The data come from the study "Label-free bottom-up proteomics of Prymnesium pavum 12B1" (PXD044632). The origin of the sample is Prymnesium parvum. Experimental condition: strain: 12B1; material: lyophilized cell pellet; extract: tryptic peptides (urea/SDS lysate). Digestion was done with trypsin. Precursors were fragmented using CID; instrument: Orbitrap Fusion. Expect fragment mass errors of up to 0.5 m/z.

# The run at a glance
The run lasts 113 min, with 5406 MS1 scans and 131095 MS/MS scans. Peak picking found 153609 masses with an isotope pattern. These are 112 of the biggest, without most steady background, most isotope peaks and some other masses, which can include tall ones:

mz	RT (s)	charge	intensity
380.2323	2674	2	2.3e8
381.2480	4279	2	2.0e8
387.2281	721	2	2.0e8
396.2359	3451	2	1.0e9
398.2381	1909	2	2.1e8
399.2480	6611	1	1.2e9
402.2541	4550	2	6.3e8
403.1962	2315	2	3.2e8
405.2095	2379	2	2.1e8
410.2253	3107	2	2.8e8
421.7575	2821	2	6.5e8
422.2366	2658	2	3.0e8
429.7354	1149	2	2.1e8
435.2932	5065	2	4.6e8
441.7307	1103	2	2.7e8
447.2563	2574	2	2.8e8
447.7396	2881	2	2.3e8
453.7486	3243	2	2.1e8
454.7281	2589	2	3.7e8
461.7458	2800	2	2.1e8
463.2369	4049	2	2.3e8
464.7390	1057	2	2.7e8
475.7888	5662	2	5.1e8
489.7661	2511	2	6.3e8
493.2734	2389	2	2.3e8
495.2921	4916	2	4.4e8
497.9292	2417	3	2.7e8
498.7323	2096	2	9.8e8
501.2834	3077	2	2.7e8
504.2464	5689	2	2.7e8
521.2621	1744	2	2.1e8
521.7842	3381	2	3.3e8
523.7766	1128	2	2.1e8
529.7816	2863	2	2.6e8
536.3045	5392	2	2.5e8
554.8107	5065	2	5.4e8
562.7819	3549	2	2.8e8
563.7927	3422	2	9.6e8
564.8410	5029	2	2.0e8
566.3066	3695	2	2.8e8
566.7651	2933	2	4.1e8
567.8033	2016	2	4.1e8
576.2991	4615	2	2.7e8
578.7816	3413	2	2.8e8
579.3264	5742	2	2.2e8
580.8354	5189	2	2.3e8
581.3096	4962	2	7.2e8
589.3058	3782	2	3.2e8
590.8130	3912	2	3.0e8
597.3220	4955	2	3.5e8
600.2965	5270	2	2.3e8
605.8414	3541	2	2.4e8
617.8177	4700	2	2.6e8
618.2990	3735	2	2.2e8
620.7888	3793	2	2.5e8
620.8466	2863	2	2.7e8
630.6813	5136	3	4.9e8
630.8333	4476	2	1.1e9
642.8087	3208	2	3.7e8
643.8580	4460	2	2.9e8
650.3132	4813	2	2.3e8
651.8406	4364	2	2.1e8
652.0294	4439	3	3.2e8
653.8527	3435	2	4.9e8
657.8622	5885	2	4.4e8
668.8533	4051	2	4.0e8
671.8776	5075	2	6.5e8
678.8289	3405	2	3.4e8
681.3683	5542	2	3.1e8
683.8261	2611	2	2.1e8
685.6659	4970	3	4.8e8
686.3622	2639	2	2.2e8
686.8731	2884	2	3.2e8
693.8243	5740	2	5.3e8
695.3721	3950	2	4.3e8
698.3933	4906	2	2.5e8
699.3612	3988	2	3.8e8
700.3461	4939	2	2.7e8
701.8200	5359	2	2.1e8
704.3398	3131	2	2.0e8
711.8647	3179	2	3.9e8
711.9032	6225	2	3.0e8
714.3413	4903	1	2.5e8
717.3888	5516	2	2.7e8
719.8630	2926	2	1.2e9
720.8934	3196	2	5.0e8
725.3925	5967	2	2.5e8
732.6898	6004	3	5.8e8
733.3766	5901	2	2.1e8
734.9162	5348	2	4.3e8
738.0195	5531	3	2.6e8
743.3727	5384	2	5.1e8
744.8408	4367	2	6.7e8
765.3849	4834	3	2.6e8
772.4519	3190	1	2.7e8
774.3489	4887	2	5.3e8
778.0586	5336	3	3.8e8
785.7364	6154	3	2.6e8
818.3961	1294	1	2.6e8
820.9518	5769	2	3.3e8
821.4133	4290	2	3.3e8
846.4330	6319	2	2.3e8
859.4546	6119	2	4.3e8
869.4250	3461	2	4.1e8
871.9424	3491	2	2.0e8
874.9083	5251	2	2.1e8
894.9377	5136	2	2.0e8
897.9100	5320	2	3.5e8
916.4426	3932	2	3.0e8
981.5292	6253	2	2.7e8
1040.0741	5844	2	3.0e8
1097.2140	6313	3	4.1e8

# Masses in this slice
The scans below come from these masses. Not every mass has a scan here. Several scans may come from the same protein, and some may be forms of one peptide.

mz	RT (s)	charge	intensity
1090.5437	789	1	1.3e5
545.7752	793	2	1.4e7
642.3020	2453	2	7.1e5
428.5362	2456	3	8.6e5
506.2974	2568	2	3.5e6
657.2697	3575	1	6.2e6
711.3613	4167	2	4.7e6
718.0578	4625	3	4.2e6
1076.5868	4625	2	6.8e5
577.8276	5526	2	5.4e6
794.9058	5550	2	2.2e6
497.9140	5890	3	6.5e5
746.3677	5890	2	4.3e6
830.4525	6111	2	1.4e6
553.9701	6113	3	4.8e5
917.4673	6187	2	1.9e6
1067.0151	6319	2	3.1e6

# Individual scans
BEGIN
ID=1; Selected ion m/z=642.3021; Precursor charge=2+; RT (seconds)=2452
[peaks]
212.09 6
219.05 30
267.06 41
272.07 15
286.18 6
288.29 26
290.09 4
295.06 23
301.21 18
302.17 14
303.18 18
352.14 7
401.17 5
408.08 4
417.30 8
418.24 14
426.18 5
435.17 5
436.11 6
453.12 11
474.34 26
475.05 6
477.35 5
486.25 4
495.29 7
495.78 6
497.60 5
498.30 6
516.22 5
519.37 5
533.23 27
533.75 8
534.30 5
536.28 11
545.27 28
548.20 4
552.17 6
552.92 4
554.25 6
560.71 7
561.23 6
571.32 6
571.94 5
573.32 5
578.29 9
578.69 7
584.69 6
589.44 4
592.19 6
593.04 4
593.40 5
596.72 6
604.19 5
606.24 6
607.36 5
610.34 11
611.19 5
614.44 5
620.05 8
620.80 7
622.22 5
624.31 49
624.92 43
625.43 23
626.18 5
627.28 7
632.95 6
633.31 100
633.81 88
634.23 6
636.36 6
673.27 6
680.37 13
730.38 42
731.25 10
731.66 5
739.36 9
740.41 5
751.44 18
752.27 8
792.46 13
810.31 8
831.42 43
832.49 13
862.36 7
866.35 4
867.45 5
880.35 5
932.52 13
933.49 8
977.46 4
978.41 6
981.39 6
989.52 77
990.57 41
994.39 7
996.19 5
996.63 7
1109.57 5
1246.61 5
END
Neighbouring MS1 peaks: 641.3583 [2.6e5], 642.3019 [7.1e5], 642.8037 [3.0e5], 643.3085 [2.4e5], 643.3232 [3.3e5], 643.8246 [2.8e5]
Peak labels:
a(2) 267.06
y(2) 288.29
b(2) 295.06
b(3) 352.14
y(3) 417.30
b(4)-H2O 435.17
b(4) 453.12
y(4) 474.34
y(10) 2+ 495.29
b(5)-H2O 536.28
y(5) 545.27
b(5) 554.25
parent-H2O 2+ 633.31
y(6) 673.27
y(7) 730.38
y(7) iso1 731.25
b(7) 739.36
b(7) iso1 740.41
b(8) 810.31
y(8) 831.42
y(8) iso1 832.49
b(9) 867.45
y(9) 932.52
y(9) iso1 933.49
b(10)-H2O 978.41
y(10) 989.52
y(10) iso1 990.57
b(11) 1109.57
Peptide call: YMGTTGQAGEIR, probability 99%
Source protein: Glycylpeptide N-tetradecanoyltransferase (AB1Y20_016382, A0AB34IDU0)

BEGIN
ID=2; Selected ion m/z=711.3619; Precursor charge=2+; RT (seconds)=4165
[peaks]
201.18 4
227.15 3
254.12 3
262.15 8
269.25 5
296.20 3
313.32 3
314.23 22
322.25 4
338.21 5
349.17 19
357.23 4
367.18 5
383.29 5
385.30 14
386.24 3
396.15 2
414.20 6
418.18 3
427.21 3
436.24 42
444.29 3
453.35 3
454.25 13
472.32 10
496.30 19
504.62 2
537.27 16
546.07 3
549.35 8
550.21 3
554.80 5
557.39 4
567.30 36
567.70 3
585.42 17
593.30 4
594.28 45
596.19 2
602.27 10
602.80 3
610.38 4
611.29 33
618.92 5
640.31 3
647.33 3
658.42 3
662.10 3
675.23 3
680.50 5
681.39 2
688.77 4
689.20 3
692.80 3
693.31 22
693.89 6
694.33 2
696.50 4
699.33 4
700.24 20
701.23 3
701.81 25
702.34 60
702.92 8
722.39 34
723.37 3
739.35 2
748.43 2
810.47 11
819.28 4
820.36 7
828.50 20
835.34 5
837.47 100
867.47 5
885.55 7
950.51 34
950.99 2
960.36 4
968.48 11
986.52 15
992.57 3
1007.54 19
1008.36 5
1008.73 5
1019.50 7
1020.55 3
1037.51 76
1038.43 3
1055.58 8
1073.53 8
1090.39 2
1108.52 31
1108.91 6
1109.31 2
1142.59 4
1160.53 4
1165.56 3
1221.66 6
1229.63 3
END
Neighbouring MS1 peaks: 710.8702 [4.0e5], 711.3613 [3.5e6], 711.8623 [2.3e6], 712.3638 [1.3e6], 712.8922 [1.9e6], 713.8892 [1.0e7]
Peak labels:
b(2) 201.18
y(2) 262.15
b(3)-H2O 296.20
b(3) 314.23
y(3) 349.17
a(4) 357.23
b(4)-H2O 367.18
b(4) 385.30
b(4) iso1 386.24
y(4)-H2O 418.18
y(4) 436.24
a(5) 444.29
b(5)-H2O 454.25
b(5) 472.32
y(5) 537.27
a(6) 557.39
b(6)-H2O 567.30
b(6) 585.42
y(6) 594.28
y(12) 2+ 611.29
parent-H2O 2+ 702.34
y(7) 722.39
y(7) iso1 723.37
b(8)-H2O 810.47
y(8)-NH3 820.36
b(8) 828.50
y(8) 837.47
b(9)-H2O 867.47
b(9) 885.55
y(9) 950.51
b(10)-H2O 968.48
b(10) 986.52
y(10)-H2O 1019.50
y(10) 1037.51
y(10) iso1 1038.43
b(11)-H2O 1055.58
b(11) 1073.53
y(11) 1108.52
b(12)-H2O 1142.59
b(12) 1160.53
y(12) 1221.66
b(13)-H2O 1229.63
Peptide call: SLLASIDQGTSSSR, probability 99%
Source protein: glycerol kinase (AB1Y20_011420, A0AB34IQ28)

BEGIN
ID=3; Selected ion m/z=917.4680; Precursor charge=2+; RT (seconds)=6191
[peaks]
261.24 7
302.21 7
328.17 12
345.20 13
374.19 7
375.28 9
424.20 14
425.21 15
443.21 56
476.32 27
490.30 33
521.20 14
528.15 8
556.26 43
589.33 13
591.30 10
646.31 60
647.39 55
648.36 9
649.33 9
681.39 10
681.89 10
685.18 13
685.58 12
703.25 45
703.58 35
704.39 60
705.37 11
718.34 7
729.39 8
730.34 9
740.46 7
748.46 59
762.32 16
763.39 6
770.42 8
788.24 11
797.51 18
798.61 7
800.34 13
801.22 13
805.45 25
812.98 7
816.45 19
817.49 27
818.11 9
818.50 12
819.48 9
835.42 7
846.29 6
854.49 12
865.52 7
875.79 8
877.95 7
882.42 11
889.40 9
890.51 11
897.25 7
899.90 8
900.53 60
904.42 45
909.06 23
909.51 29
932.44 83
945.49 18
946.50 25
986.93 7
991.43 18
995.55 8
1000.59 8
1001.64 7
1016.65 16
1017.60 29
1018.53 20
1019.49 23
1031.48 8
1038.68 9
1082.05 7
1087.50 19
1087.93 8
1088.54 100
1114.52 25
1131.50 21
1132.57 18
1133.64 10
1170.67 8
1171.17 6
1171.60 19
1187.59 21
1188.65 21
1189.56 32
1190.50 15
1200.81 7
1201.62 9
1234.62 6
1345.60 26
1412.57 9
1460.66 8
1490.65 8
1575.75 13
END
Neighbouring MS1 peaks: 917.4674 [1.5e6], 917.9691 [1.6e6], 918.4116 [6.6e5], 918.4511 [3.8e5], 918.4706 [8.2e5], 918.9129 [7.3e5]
Peak labels:
b(4) 345.20
y(3) 375.28
y(4) 490.30
y(5) 589.33
y(6) 646.31
y(7) 703.25
b(8)-H2O 729.39
b(9)-H2O 800.34
y(8) 816.45
b(10) 889.40
y(9) 945.49
b(11)-H2O 1000.59
y(10) 1016.65
y(11) 1087.50
b(12) 1131.50
b(12) iso1 1132.57
b(13)-H2O 1170.67
b(13) 1188.65
y(12) 1200.81
Peptide call: TAATSAMLAAELGGVDSLR, probability 99%
Source protein: glycerol kinase (AB1Y20_011420, A0AB34IQ28)

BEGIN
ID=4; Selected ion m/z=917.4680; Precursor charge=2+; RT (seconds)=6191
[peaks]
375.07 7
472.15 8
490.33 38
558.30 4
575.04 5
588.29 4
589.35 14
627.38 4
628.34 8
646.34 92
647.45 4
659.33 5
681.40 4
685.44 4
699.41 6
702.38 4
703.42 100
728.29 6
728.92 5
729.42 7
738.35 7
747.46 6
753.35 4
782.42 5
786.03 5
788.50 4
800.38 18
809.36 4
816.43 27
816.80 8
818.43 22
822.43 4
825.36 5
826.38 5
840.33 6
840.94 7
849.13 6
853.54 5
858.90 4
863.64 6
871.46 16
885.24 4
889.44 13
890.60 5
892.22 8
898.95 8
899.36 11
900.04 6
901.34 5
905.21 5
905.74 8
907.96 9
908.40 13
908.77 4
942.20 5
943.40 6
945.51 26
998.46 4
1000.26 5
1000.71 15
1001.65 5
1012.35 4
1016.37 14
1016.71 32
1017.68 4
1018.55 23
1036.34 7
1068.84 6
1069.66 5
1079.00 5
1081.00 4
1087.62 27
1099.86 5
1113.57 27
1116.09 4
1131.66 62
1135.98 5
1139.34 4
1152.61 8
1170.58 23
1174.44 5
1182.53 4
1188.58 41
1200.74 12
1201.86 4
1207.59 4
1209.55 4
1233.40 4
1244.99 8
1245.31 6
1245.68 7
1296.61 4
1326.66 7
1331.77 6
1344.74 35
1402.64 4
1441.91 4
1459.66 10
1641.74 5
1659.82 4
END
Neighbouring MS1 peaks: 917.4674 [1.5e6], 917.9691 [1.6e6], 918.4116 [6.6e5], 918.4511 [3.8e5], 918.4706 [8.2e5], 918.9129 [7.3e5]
The same precursor as scan 3 and at about the same time. The peaks in common include that scan's y(5), y(6), y(7), y(8), y(9), y(10), y(11) and y(12).
Peak labels:
y(4) 490.33
y(5) 589.35
y(6)-H2O 628.34
y(6) 646.34
y(6) iso1 647.45
y(7)-H2O 685.44
y(7) 703.42
b(8)-H2O 729.42
b(8) 747.46
b(9)-H2O 800.38
y(8) 816.43
b(9) 818.43
b(10)-H2O 871.46
b(10) 889.44
b(10) iso1 890.60
parent-H2O 2+ 908.40
y(9) 945.51
y(10)-H2O 998.46
y(10) 1016.71
y(10) iso1 1017.68
b(11) 1018.55
y(11) 1087.62
b(12)-H2O 1113.57
b(12) 1131.66
b(13)-H2O 1170.58
b(13) 1188.58
y(12) 1200.74
y(12) iso1 1201.86
b(14) 1245.68
b(15)-H2O 1326.66
y(13) 1331.77
b(15) 1344.74
b(16) 1459.66
b(18)-H2O 1641.74
b(18) 1659.82
Peptide call: TAATSAMLAAELGGVDSLR, probability 99%
Source protein: glycerol kinase (AB1Y20_011420, A0AB34IQ28)

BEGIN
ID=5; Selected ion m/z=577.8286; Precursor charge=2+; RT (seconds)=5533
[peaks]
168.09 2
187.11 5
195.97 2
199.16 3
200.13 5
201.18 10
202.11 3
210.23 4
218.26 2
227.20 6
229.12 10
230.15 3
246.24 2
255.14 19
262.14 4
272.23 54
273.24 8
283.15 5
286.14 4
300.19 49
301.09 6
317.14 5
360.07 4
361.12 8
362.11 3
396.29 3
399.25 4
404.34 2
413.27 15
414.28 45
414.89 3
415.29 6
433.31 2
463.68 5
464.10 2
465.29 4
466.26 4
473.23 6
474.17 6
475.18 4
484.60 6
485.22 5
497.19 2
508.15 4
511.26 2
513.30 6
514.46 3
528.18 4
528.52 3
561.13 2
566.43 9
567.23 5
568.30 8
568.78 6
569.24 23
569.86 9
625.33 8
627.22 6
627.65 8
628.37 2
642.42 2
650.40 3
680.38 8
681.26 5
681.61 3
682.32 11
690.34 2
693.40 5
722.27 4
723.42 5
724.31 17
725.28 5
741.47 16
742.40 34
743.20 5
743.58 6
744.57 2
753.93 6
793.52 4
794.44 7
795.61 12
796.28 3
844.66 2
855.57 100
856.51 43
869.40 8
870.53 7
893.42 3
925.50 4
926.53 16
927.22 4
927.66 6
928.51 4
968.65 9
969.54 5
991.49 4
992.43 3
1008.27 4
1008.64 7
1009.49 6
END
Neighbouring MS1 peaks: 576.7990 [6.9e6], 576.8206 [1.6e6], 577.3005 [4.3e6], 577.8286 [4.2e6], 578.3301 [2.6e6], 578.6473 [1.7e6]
Peak labels:
y(2)-NH3 229.12
y(2) 246.24
a(2) 272.23
b(2) 300.19
b(3) 413.27
y(4) 414.28
y(5) 513.30
b(5)-NH3 625.33
b(5) 642.42
b(6)-H2O 723.42
b(6)-NH3 724.31
b(6)-NH3 iso1 725.28
b(6) 741.47
y(7) 742.40
y(7) iso1 743.20
y(8) 855.57
y(8) iso1 856.51
y(9) 968.65
y(9) iso1 969.54
b(9) 1008.64
Peptide call: WLLDNVPAVK, probability 99%
Source protein: glycerol kinase (AB1Y20_011420, A0AB34IQ28)

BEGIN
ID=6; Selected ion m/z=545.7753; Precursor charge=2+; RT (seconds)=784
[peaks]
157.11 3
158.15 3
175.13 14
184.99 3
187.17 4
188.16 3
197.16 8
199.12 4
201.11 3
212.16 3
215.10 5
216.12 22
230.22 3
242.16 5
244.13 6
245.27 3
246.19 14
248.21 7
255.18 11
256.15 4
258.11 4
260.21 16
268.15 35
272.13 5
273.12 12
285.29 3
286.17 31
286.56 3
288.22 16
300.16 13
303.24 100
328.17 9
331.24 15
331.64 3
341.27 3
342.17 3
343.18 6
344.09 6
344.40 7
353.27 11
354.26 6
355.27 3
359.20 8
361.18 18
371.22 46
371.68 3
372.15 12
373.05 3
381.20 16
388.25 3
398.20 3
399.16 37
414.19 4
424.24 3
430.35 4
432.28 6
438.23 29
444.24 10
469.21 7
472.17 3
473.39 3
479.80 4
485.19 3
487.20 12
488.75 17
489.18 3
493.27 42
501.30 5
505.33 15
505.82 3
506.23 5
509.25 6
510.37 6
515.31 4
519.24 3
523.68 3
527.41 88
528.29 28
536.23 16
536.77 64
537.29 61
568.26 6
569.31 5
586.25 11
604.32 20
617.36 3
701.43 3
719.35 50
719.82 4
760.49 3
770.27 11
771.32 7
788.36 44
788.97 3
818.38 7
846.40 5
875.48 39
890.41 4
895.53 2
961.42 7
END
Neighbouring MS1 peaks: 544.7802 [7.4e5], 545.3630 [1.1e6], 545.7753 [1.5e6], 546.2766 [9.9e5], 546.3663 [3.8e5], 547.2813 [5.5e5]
Peak labels:
y(1)-H2O 157.11
y(1) 175.13
b(2) 187.17
a(3) 216.12
b(3) 244.13
y(2) 246.19
y(5) 2+ 260.21
y(3) 303.24
b(4) 331.24
y(4) 432.28
y(5) 519.24
parent-H2O 2+ 536.77
b(8)-H2O 770.27
b(8) 788.36
Peptide call: ADGSKLSEGAR, probability 99%
Source protein: Ion transport domain-containing protein (AB1Y20_000001, A0AB34K3E4)

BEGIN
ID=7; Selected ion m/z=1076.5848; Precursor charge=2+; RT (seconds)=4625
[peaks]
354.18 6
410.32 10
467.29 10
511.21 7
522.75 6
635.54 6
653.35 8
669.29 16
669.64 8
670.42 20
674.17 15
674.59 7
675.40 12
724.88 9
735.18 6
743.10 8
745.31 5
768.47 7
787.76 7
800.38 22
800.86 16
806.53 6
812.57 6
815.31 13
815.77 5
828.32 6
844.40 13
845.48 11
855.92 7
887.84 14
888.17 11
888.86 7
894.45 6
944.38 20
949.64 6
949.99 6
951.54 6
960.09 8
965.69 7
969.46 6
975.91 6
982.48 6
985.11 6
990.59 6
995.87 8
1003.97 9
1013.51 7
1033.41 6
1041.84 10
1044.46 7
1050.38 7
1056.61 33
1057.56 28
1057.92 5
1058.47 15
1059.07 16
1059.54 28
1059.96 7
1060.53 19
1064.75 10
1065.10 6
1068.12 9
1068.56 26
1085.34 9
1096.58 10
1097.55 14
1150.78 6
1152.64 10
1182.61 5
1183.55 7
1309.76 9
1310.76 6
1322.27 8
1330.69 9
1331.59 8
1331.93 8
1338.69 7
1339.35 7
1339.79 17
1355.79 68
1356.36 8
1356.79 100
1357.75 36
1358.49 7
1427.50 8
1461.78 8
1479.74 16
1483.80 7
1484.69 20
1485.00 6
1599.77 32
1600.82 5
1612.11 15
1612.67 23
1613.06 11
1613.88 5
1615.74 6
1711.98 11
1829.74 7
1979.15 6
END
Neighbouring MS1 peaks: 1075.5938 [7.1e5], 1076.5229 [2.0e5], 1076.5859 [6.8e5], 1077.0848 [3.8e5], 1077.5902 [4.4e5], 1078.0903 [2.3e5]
Peak labels:
b(7) 669.29
y(6) 674.17
y(16) 2+ 806.53
y(8) 844.40
y(17) 2+ 855.92
b(9) 894.45
y(10) 1056.61
y(10) iso1 1057.56
b(11) 1096.58
y(13)-NH3 1338.69
y(13) 1355.79
b(15)-NH3 1461.78
y(14) 1483.80
Peptide call: ALEQVGAKPSDLVGIGVTNQR, probability 99%
Source protein: glycerol kinase (AB1Y20_011420, A0AB34IQ28)

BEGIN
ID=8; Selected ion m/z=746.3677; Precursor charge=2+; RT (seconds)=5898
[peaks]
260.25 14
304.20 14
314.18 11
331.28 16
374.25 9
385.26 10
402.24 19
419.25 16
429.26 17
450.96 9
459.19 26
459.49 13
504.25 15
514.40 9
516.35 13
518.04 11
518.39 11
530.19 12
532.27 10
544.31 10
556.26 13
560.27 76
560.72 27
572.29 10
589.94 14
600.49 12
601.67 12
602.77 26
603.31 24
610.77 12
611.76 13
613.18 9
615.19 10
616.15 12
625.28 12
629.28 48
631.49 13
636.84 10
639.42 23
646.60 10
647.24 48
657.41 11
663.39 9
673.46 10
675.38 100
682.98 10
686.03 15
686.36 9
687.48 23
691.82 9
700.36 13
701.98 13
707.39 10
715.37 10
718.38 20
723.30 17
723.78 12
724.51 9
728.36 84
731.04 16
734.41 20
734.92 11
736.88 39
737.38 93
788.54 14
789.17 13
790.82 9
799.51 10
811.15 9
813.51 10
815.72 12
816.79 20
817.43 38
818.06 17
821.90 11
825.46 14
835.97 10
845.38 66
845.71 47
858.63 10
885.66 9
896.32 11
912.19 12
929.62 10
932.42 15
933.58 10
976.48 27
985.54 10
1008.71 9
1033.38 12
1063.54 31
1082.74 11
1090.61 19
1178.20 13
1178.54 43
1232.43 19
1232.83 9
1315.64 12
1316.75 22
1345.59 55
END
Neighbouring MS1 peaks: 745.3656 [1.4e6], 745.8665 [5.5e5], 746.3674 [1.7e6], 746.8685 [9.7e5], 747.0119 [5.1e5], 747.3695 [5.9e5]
Peak labels:
y(2) 260.25
b(3) 314.18
y(3) 331.28
y(4)-NH3 385.26
y(4) 402.24
b(4) 429.26
y(5) 459.19
b(5) 516.35
y(11) 2+ 532.27
y(6) 560.27
y(12) 2+ 589.94
b(6)-H2O 629.28
y(13) 2+ 639.42
b(6) 647.24
y(7) 675.38
b(7)-H2O or y(8)-H2O 728.36
parent-H2O 2+ 737.38
b(8) 817.43
y(9) 845.38
b(9) 932.42
b(9) iso1 933.58
y(10) 976.48
b(10) 1033.38
y(11) 1063.54
y(12) 1178.54
b(13) 1232.43
b(14) 1345.59
Peptide call: DVVDSMVADTGAALK, probability 98%
Source protein: glycerol kinase (AB1Y20_011420, A0AB34IQ28)

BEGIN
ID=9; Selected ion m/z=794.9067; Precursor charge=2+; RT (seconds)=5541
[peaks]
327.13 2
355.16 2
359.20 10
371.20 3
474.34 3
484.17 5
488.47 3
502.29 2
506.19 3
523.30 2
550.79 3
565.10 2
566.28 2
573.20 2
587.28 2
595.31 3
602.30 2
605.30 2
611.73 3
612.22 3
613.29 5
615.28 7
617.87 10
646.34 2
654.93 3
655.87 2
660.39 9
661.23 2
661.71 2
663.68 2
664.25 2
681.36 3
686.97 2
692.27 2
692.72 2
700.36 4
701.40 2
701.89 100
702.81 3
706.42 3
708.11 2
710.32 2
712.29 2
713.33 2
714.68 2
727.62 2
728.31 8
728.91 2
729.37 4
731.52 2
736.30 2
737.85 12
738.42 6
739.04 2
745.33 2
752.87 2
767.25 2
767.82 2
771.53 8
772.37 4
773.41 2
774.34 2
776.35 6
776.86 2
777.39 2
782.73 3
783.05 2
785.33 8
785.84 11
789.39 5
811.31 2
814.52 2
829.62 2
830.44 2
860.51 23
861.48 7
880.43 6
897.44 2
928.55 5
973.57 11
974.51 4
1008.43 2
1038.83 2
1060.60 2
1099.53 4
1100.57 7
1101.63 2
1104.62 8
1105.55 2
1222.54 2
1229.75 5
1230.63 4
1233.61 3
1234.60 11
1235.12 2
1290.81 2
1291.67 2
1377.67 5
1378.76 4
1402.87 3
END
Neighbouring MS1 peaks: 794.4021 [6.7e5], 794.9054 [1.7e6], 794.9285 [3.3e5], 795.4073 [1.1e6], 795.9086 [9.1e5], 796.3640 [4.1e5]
Peak labels:
b(4) 355.16
y(3) 359.20
y(4) 474.34
b(5) 484.17
b(6) 615.28
y(6) 660.39
y(6) iso1 661.23
a(7) 700.36
b(7) 728.31
y(14) 2+ 737.85
parent-H2O 2+ 785.33
y(7) 789.39
y(8) 860.51
y(8) iso1 861.48
b(9) 928.55
y(9) 973.57
y(9) iso1 974.51
y(10) 1104.62
y(10) iso1 1105.55
y(11) 1233.61
y(13) 1377.67
y(13) iso1 1378.76
Peptide call: LPSGEMIAESVDIAR with an M+1 precursor, probability 90% / SVPAPVSAGMSVFSPR, probability 5%
More than one peptide fits the precursor and some of the fragments.
Source protein: Glutathione transferase (AB1Y20_002712, A0AB34J9Y0)

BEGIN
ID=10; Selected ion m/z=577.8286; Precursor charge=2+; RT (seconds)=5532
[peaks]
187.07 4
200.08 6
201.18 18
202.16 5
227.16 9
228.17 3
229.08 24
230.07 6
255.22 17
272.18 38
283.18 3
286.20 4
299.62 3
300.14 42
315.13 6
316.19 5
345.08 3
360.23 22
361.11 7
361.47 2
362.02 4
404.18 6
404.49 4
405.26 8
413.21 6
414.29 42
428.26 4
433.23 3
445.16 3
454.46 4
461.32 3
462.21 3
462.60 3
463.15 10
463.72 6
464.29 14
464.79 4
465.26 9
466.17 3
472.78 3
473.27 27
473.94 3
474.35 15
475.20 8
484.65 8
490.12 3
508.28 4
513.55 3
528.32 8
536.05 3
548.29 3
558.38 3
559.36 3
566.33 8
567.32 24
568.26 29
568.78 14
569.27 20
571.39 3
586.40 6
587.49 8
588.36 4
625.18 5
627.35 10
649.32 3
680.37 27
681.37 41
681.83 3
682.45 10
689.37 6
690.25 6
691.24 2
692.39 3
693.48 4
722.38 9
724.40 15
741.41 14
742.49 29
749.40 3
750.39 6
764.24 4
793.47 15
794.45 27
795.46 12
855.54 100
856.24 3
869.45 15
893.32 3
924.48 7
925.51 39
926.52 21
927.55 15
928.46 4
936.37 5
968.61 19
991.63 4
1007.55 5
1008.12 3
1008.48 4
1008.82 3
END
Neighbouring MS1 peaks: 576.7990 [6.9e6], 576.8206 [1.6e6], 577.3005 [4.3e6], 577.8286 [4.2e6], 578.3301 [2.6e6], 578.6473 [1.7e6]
The same precursor as scan 5 and at about the same time. The peaks in common include scan 5's b(2), b(3), b(6), y(4), y(7), y(8) and y(9).
Peak labels:
y(2)-NH3 229.08
a(2) 272.18
b(2) 300.14
b(3) 413.21
y(4) 414.29
b(4) 528.32
parent-H2O 2+ 568.78
y(6) 627.35
b(6)-NH3 or y(7)-H2O 724.40
b(6) 741.41
y(7) 742.49
y(8) 855.54
y(9) 968.61
b(9)-NH3 991.63
Peptide call: WLLDNVPAVK, probability 99%
Source protein: glycerol kinase (AB1Y20_011420, A0AB34IQ28)

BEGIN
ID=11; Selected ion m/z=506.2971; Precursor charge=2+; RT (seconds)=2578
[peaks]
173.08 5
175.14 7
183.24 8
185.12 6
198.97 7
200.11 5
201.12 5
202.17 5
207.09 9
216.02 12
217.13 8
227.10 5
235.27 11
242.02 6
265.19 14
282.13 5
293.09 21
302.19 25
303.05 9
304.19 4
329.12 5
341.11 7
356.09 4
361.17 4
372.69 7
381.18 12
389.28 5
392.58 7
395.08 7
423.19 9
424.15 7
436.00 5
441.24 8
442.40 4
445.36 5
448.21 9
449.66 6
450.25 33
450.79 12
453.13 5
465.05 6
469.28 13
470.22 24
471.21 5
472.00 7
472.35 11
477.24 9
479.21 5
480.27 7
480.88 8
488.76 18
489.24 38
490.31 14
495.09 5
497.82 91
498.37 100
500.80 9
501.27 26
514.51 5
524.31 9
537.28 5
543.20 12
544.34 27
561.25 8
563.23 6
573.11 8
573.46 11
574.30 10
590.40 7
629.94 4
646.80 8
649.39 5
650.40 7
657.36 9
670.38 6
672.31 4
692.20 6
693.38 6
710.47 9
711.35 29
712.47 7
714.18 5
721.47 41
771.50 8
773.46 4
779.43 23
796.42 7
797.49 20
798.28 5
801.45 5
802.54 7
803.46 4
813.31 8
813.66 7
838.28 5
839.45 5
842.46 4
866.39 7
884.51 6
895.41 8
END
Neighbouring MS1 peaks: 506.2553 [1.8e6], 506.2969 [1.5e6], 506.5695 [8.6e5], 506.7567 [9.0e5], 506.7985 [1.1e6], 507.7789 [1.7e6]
Peak labels:
y(1) 175.14
b(2) 198.97
y(8) 2+ 450.79
b(5) 524.31
Peptide call: [Gln->pyro-Glu]-QSVLINAKR, probability 35% / something else, probability 65%
Source protein: HAT C-terminal dimerisation domain-containing protein (AB1Y20_016509, A0AB34ICZ8), if the peptide is right

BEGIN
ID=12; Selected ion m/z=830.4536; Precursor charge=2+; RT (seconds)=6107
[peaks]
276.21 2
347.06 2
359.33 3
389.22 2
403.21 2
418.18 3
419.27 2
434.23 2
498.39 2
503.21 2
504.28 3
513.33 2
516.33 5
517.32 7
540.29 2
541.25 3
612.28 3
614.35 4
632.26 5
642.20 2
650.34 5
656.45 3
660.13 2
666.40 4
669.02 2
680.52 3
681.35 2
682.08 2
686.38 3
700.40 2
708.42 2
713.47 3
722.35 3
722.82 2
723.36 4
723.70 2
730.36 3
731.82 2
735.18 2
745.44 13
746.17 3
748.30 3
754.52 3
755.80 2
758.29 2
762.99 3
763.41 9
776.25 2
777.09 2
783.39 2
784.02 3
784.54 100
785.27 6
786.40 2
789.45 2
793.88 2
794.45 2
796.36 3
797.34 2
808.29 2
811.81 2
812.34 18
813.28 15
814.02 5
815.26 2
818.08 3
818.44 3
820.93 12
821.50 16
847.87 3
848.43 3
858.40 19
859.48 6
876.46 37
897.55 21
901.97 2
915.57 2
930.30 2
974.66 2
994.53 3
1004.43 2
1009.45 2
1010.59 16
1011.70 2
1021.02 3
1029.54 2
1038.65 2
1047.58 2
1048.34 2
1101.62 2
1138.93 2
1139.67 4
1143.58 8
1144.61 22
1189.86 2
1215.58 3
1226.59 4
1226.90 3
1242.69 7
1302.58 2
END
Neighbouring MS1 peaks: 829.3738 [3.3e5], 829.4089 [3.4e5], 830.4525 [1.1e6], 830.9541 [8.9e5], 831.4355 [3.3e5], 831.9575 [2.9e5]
Peak labels:
y(2) 276.21
y(4) 418.18
b(4) 434.23
b(5)-H2O 503.21
b(5)-NH3 504.28
y(5) 517.32
b(6)-H2O 632.26
b(6) 650.34
b(7)-H2O 745.44
b(7) 763.41
y(8) 784.54
parent-H2O 2+ 821.50
a(8) 848.43
b(8)-H2O 858.40
b(8) 876.46
y(9) 897.55
y(10) 1010.59
y(10) iso1 1011.70
y(11) 1139.67
b(11) 1143.58
b(12) 1242.69
Peptide call: SFAQSELLPGIVAATR, probability 99%
Source protein: glutaryl-CoA dehydrogenase (ETF) (AB1Y20_018580, A0AB34JSN5)

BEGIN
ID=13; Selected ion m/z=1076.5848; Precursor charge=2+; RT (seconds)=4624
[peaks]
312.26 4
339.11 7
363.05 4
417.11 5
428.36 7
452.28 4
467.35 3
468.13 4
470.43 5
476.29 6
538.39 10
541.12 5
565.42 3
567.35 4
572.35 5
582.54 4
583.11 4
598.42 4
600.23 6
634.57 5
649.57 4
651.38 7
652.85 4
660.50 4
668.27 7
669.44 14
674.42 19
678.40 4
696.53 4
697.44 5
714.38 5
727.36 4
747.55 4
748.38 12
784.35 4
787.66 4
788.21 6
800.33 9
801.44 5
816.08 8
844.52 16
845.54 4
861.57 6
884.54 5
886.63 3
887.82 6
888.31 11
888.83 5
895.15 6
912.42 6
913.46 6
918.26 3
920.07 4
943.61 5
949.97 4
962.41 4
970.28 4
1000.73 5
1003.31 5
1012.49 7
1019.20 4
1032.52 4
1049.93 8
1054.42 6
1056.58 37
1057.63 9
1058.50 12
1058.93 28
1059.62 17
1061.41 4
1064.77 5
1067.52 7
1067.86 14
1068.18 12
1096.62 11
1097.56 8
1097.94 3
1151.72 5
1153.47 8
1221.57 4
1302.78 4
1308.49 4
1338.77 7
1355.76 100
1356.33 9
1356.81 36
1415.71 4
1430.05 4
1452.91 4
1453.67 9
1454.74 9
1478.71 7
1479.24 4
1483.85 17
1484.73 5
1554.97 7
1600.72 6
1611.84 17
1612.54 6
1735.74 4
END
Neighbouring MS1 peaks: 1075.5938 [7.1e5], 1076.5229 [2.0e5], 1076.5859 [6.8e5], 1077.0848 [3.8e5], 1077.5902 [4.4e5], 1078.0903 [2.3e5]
Same precursor as scan 7 and at about the same time. Shared peaks include scan 7's b(7), b(11), y(6), y(8), y(10), y(13) and y(14).
Peak labels:
y(3) 417.11
b(6) 598.42
b(7)-H2O 651.38
b(7) 669.44
y(6) 674.42
y(13) 2+ 678.40
y(8) 844.52
y(8) iso1 845.54
y(18) 2+ 920.07
y(9) 943.61
y(10) 1056.58
y(10) iso1 1057.63
parent-H2O 2+ 1067.86
b(11) 1096.62
b(11) iso1 1097.56
y(13)-NH3 1338.77
y(13) 1355.76
y(14) 1483.85
y(14) iso1 1484.73
y(15) 1554.97
y(16) 1611.84
Peptide call: ALEQVGAKPSDLVGIGVTNQR, probability 99%
Source protein: glycerol kinase (AB1Y20_011420, A0AB34IQ28)

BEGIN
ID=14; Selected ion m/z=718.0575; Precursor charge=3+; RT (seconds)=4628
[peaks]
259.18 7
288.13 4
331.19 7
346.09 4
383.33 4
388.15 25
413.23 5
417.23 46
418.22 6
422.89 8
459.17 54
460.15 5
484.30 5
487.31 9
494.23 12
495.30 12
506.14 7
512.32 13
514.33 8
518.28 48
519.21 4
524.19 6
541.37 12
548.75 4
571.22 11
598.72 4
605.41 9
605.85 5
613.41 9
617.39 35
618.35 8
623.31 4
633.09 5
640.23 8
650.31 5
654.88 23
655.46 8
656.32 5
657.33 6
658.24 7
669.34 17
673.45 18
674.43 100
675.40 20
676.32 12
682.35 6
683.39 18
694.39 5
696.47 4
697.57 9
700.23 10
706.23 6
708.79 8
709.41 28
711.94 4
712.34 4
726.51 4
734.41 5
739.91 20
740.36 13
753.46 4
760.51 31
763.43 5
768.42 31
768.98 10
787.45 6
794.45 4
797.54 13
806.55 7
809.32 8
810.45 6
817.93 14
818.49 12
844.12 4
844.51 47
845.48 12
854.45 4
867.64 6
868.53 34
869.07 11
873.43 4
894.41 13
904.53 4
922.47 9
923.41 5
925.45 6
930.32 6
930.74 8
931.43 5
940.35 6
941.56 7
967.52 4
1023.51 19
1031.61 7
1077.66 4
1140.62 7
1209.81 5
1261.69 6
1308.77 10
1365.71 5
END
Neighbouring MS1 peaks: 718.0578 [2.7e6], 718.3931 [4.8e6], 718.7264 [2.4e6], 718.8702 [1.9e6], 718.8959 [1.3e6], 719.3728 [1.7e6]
The same neutral mass as scan 7, at another charge and at about the same time. Recurring here: scan 7's b(7), b(9), y(6), y(8) and y(16) 2+.
Peak labels:
y(3) 417.23
y(3) iso1 418.22
y(4) 518.28
y(4) iso1 519.21
b(5) 541.37
y(17) 3+ 571.22
b(12) 2+ 605.41
y(5) 617.39
y(5) iso1 618.35
b(13) 2+ 654.88
y(6)-NH3 657.33
b(7) 669.34
y(6) 674.43
y(6) iso1 675.40
b(14) 2+ 683.39
b(15) 2+ 739.91
b(16) 2+ 768.42
y(7) 787.45
b(8) or y(16)-H2O 2+ 797.54
y(16) 2+ 806.55
b(17) 2+ 817.93
y(8) 844.51
y(8) iso1 845.48
b(18) 2+ 868.53
b(9) 894.41
b(12) 1209.81
b(13) 1308.77
b(14) 1365.71
Peptide call: ALEQVGAKPSDLVGIGVTNQR, probability 99%
Source protein: glycerol kinase (AB1Y20_011420, A0AB34IQ28)

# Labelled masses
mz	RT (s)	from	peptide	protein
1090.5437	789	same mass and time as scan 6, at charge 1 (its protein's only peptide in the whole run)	ADGSKLSEGAR	Ion transport domain-containing protein (A0AB34K3E4) (rests on one peptide)
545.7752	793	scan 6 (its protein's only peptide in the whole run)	ADGSKLSEGAR	Ion transport domain-containing protein (A0AB34K3E4) (rests on one peptide)
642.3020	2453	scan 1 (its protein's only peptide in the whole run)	YMGTTGQAGEIR	Glycylpeptide N-tetradecanoyltransferase (A0AB34IDU0) (rests on one peptide)
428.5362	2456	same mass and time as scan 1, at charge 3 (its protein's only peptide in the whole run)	YMGTTGQAGEIR	Glycylpeptide N-tetradecanoyltransferase (A0AB34IDU0) (rests on one peptide)
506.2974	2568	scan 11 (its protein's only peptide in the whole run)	[Gln->pyro-Glu]-QSVLINAKR (only a guess)	HAT C-terminal dimerisation domain-containing protein (A0AB34ICZ8), if the peptide is right (rests on one peptide)
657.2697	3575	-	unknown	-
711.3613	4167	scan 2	SLLASIDQGTSSSR	glycerol kinase (A0AB34IQ28)
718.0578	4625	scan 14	ALEQVGAKPSDLVGIGVTNQR	glycerol kinase (A0AB34IQ28)
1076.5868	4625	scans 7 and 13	ALEQVGAKPSDLVGIGVTNQR	glycerol kinase (A0AB34IQ28)
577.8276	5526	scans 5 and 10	WLLDNVPAVK	glycerol kinase (A0AB34IQ28)
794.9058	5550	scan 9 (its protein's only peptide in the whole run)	LPSGEMIAESVDIAR with an M+1 precursor	Glutathione transferase (A0AB34J9Y0) (rests on one peptide)
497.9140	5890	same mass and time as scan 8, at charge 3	DVVDSMVADTGAALK	glycerol kinase (A0AB34IQ28)
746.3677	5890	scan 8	DVVDSMVADTGAALK	glycerol kinase (A0AB34IQ28)
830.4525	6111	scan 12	SFAQSELLPGIVAATR	glutaryl-CoA dehydrogenase (ETF) (A0AB34JSN5)
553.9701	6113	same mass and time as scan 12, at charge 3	SFAQSELLPGIVAATR	glutaryl-CoA dehydrogenase (ETF) (A0AB34JSN5)
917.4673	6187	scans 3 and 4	TAATSAMLAAELGGVDSLR	glycerol kinase (A0AB34IQ28)
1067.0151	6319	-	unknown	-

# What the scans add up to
- Scans 2, 3, 4, 5, 7, 8, 10, 13 and 14: 5 peptides of glycerol kinase (AB1Y20_011420, A0AB34IQ28). These scans cover residues 25-38, 86-106, 131-149, 167-176 and 422-436 of its 533 residues.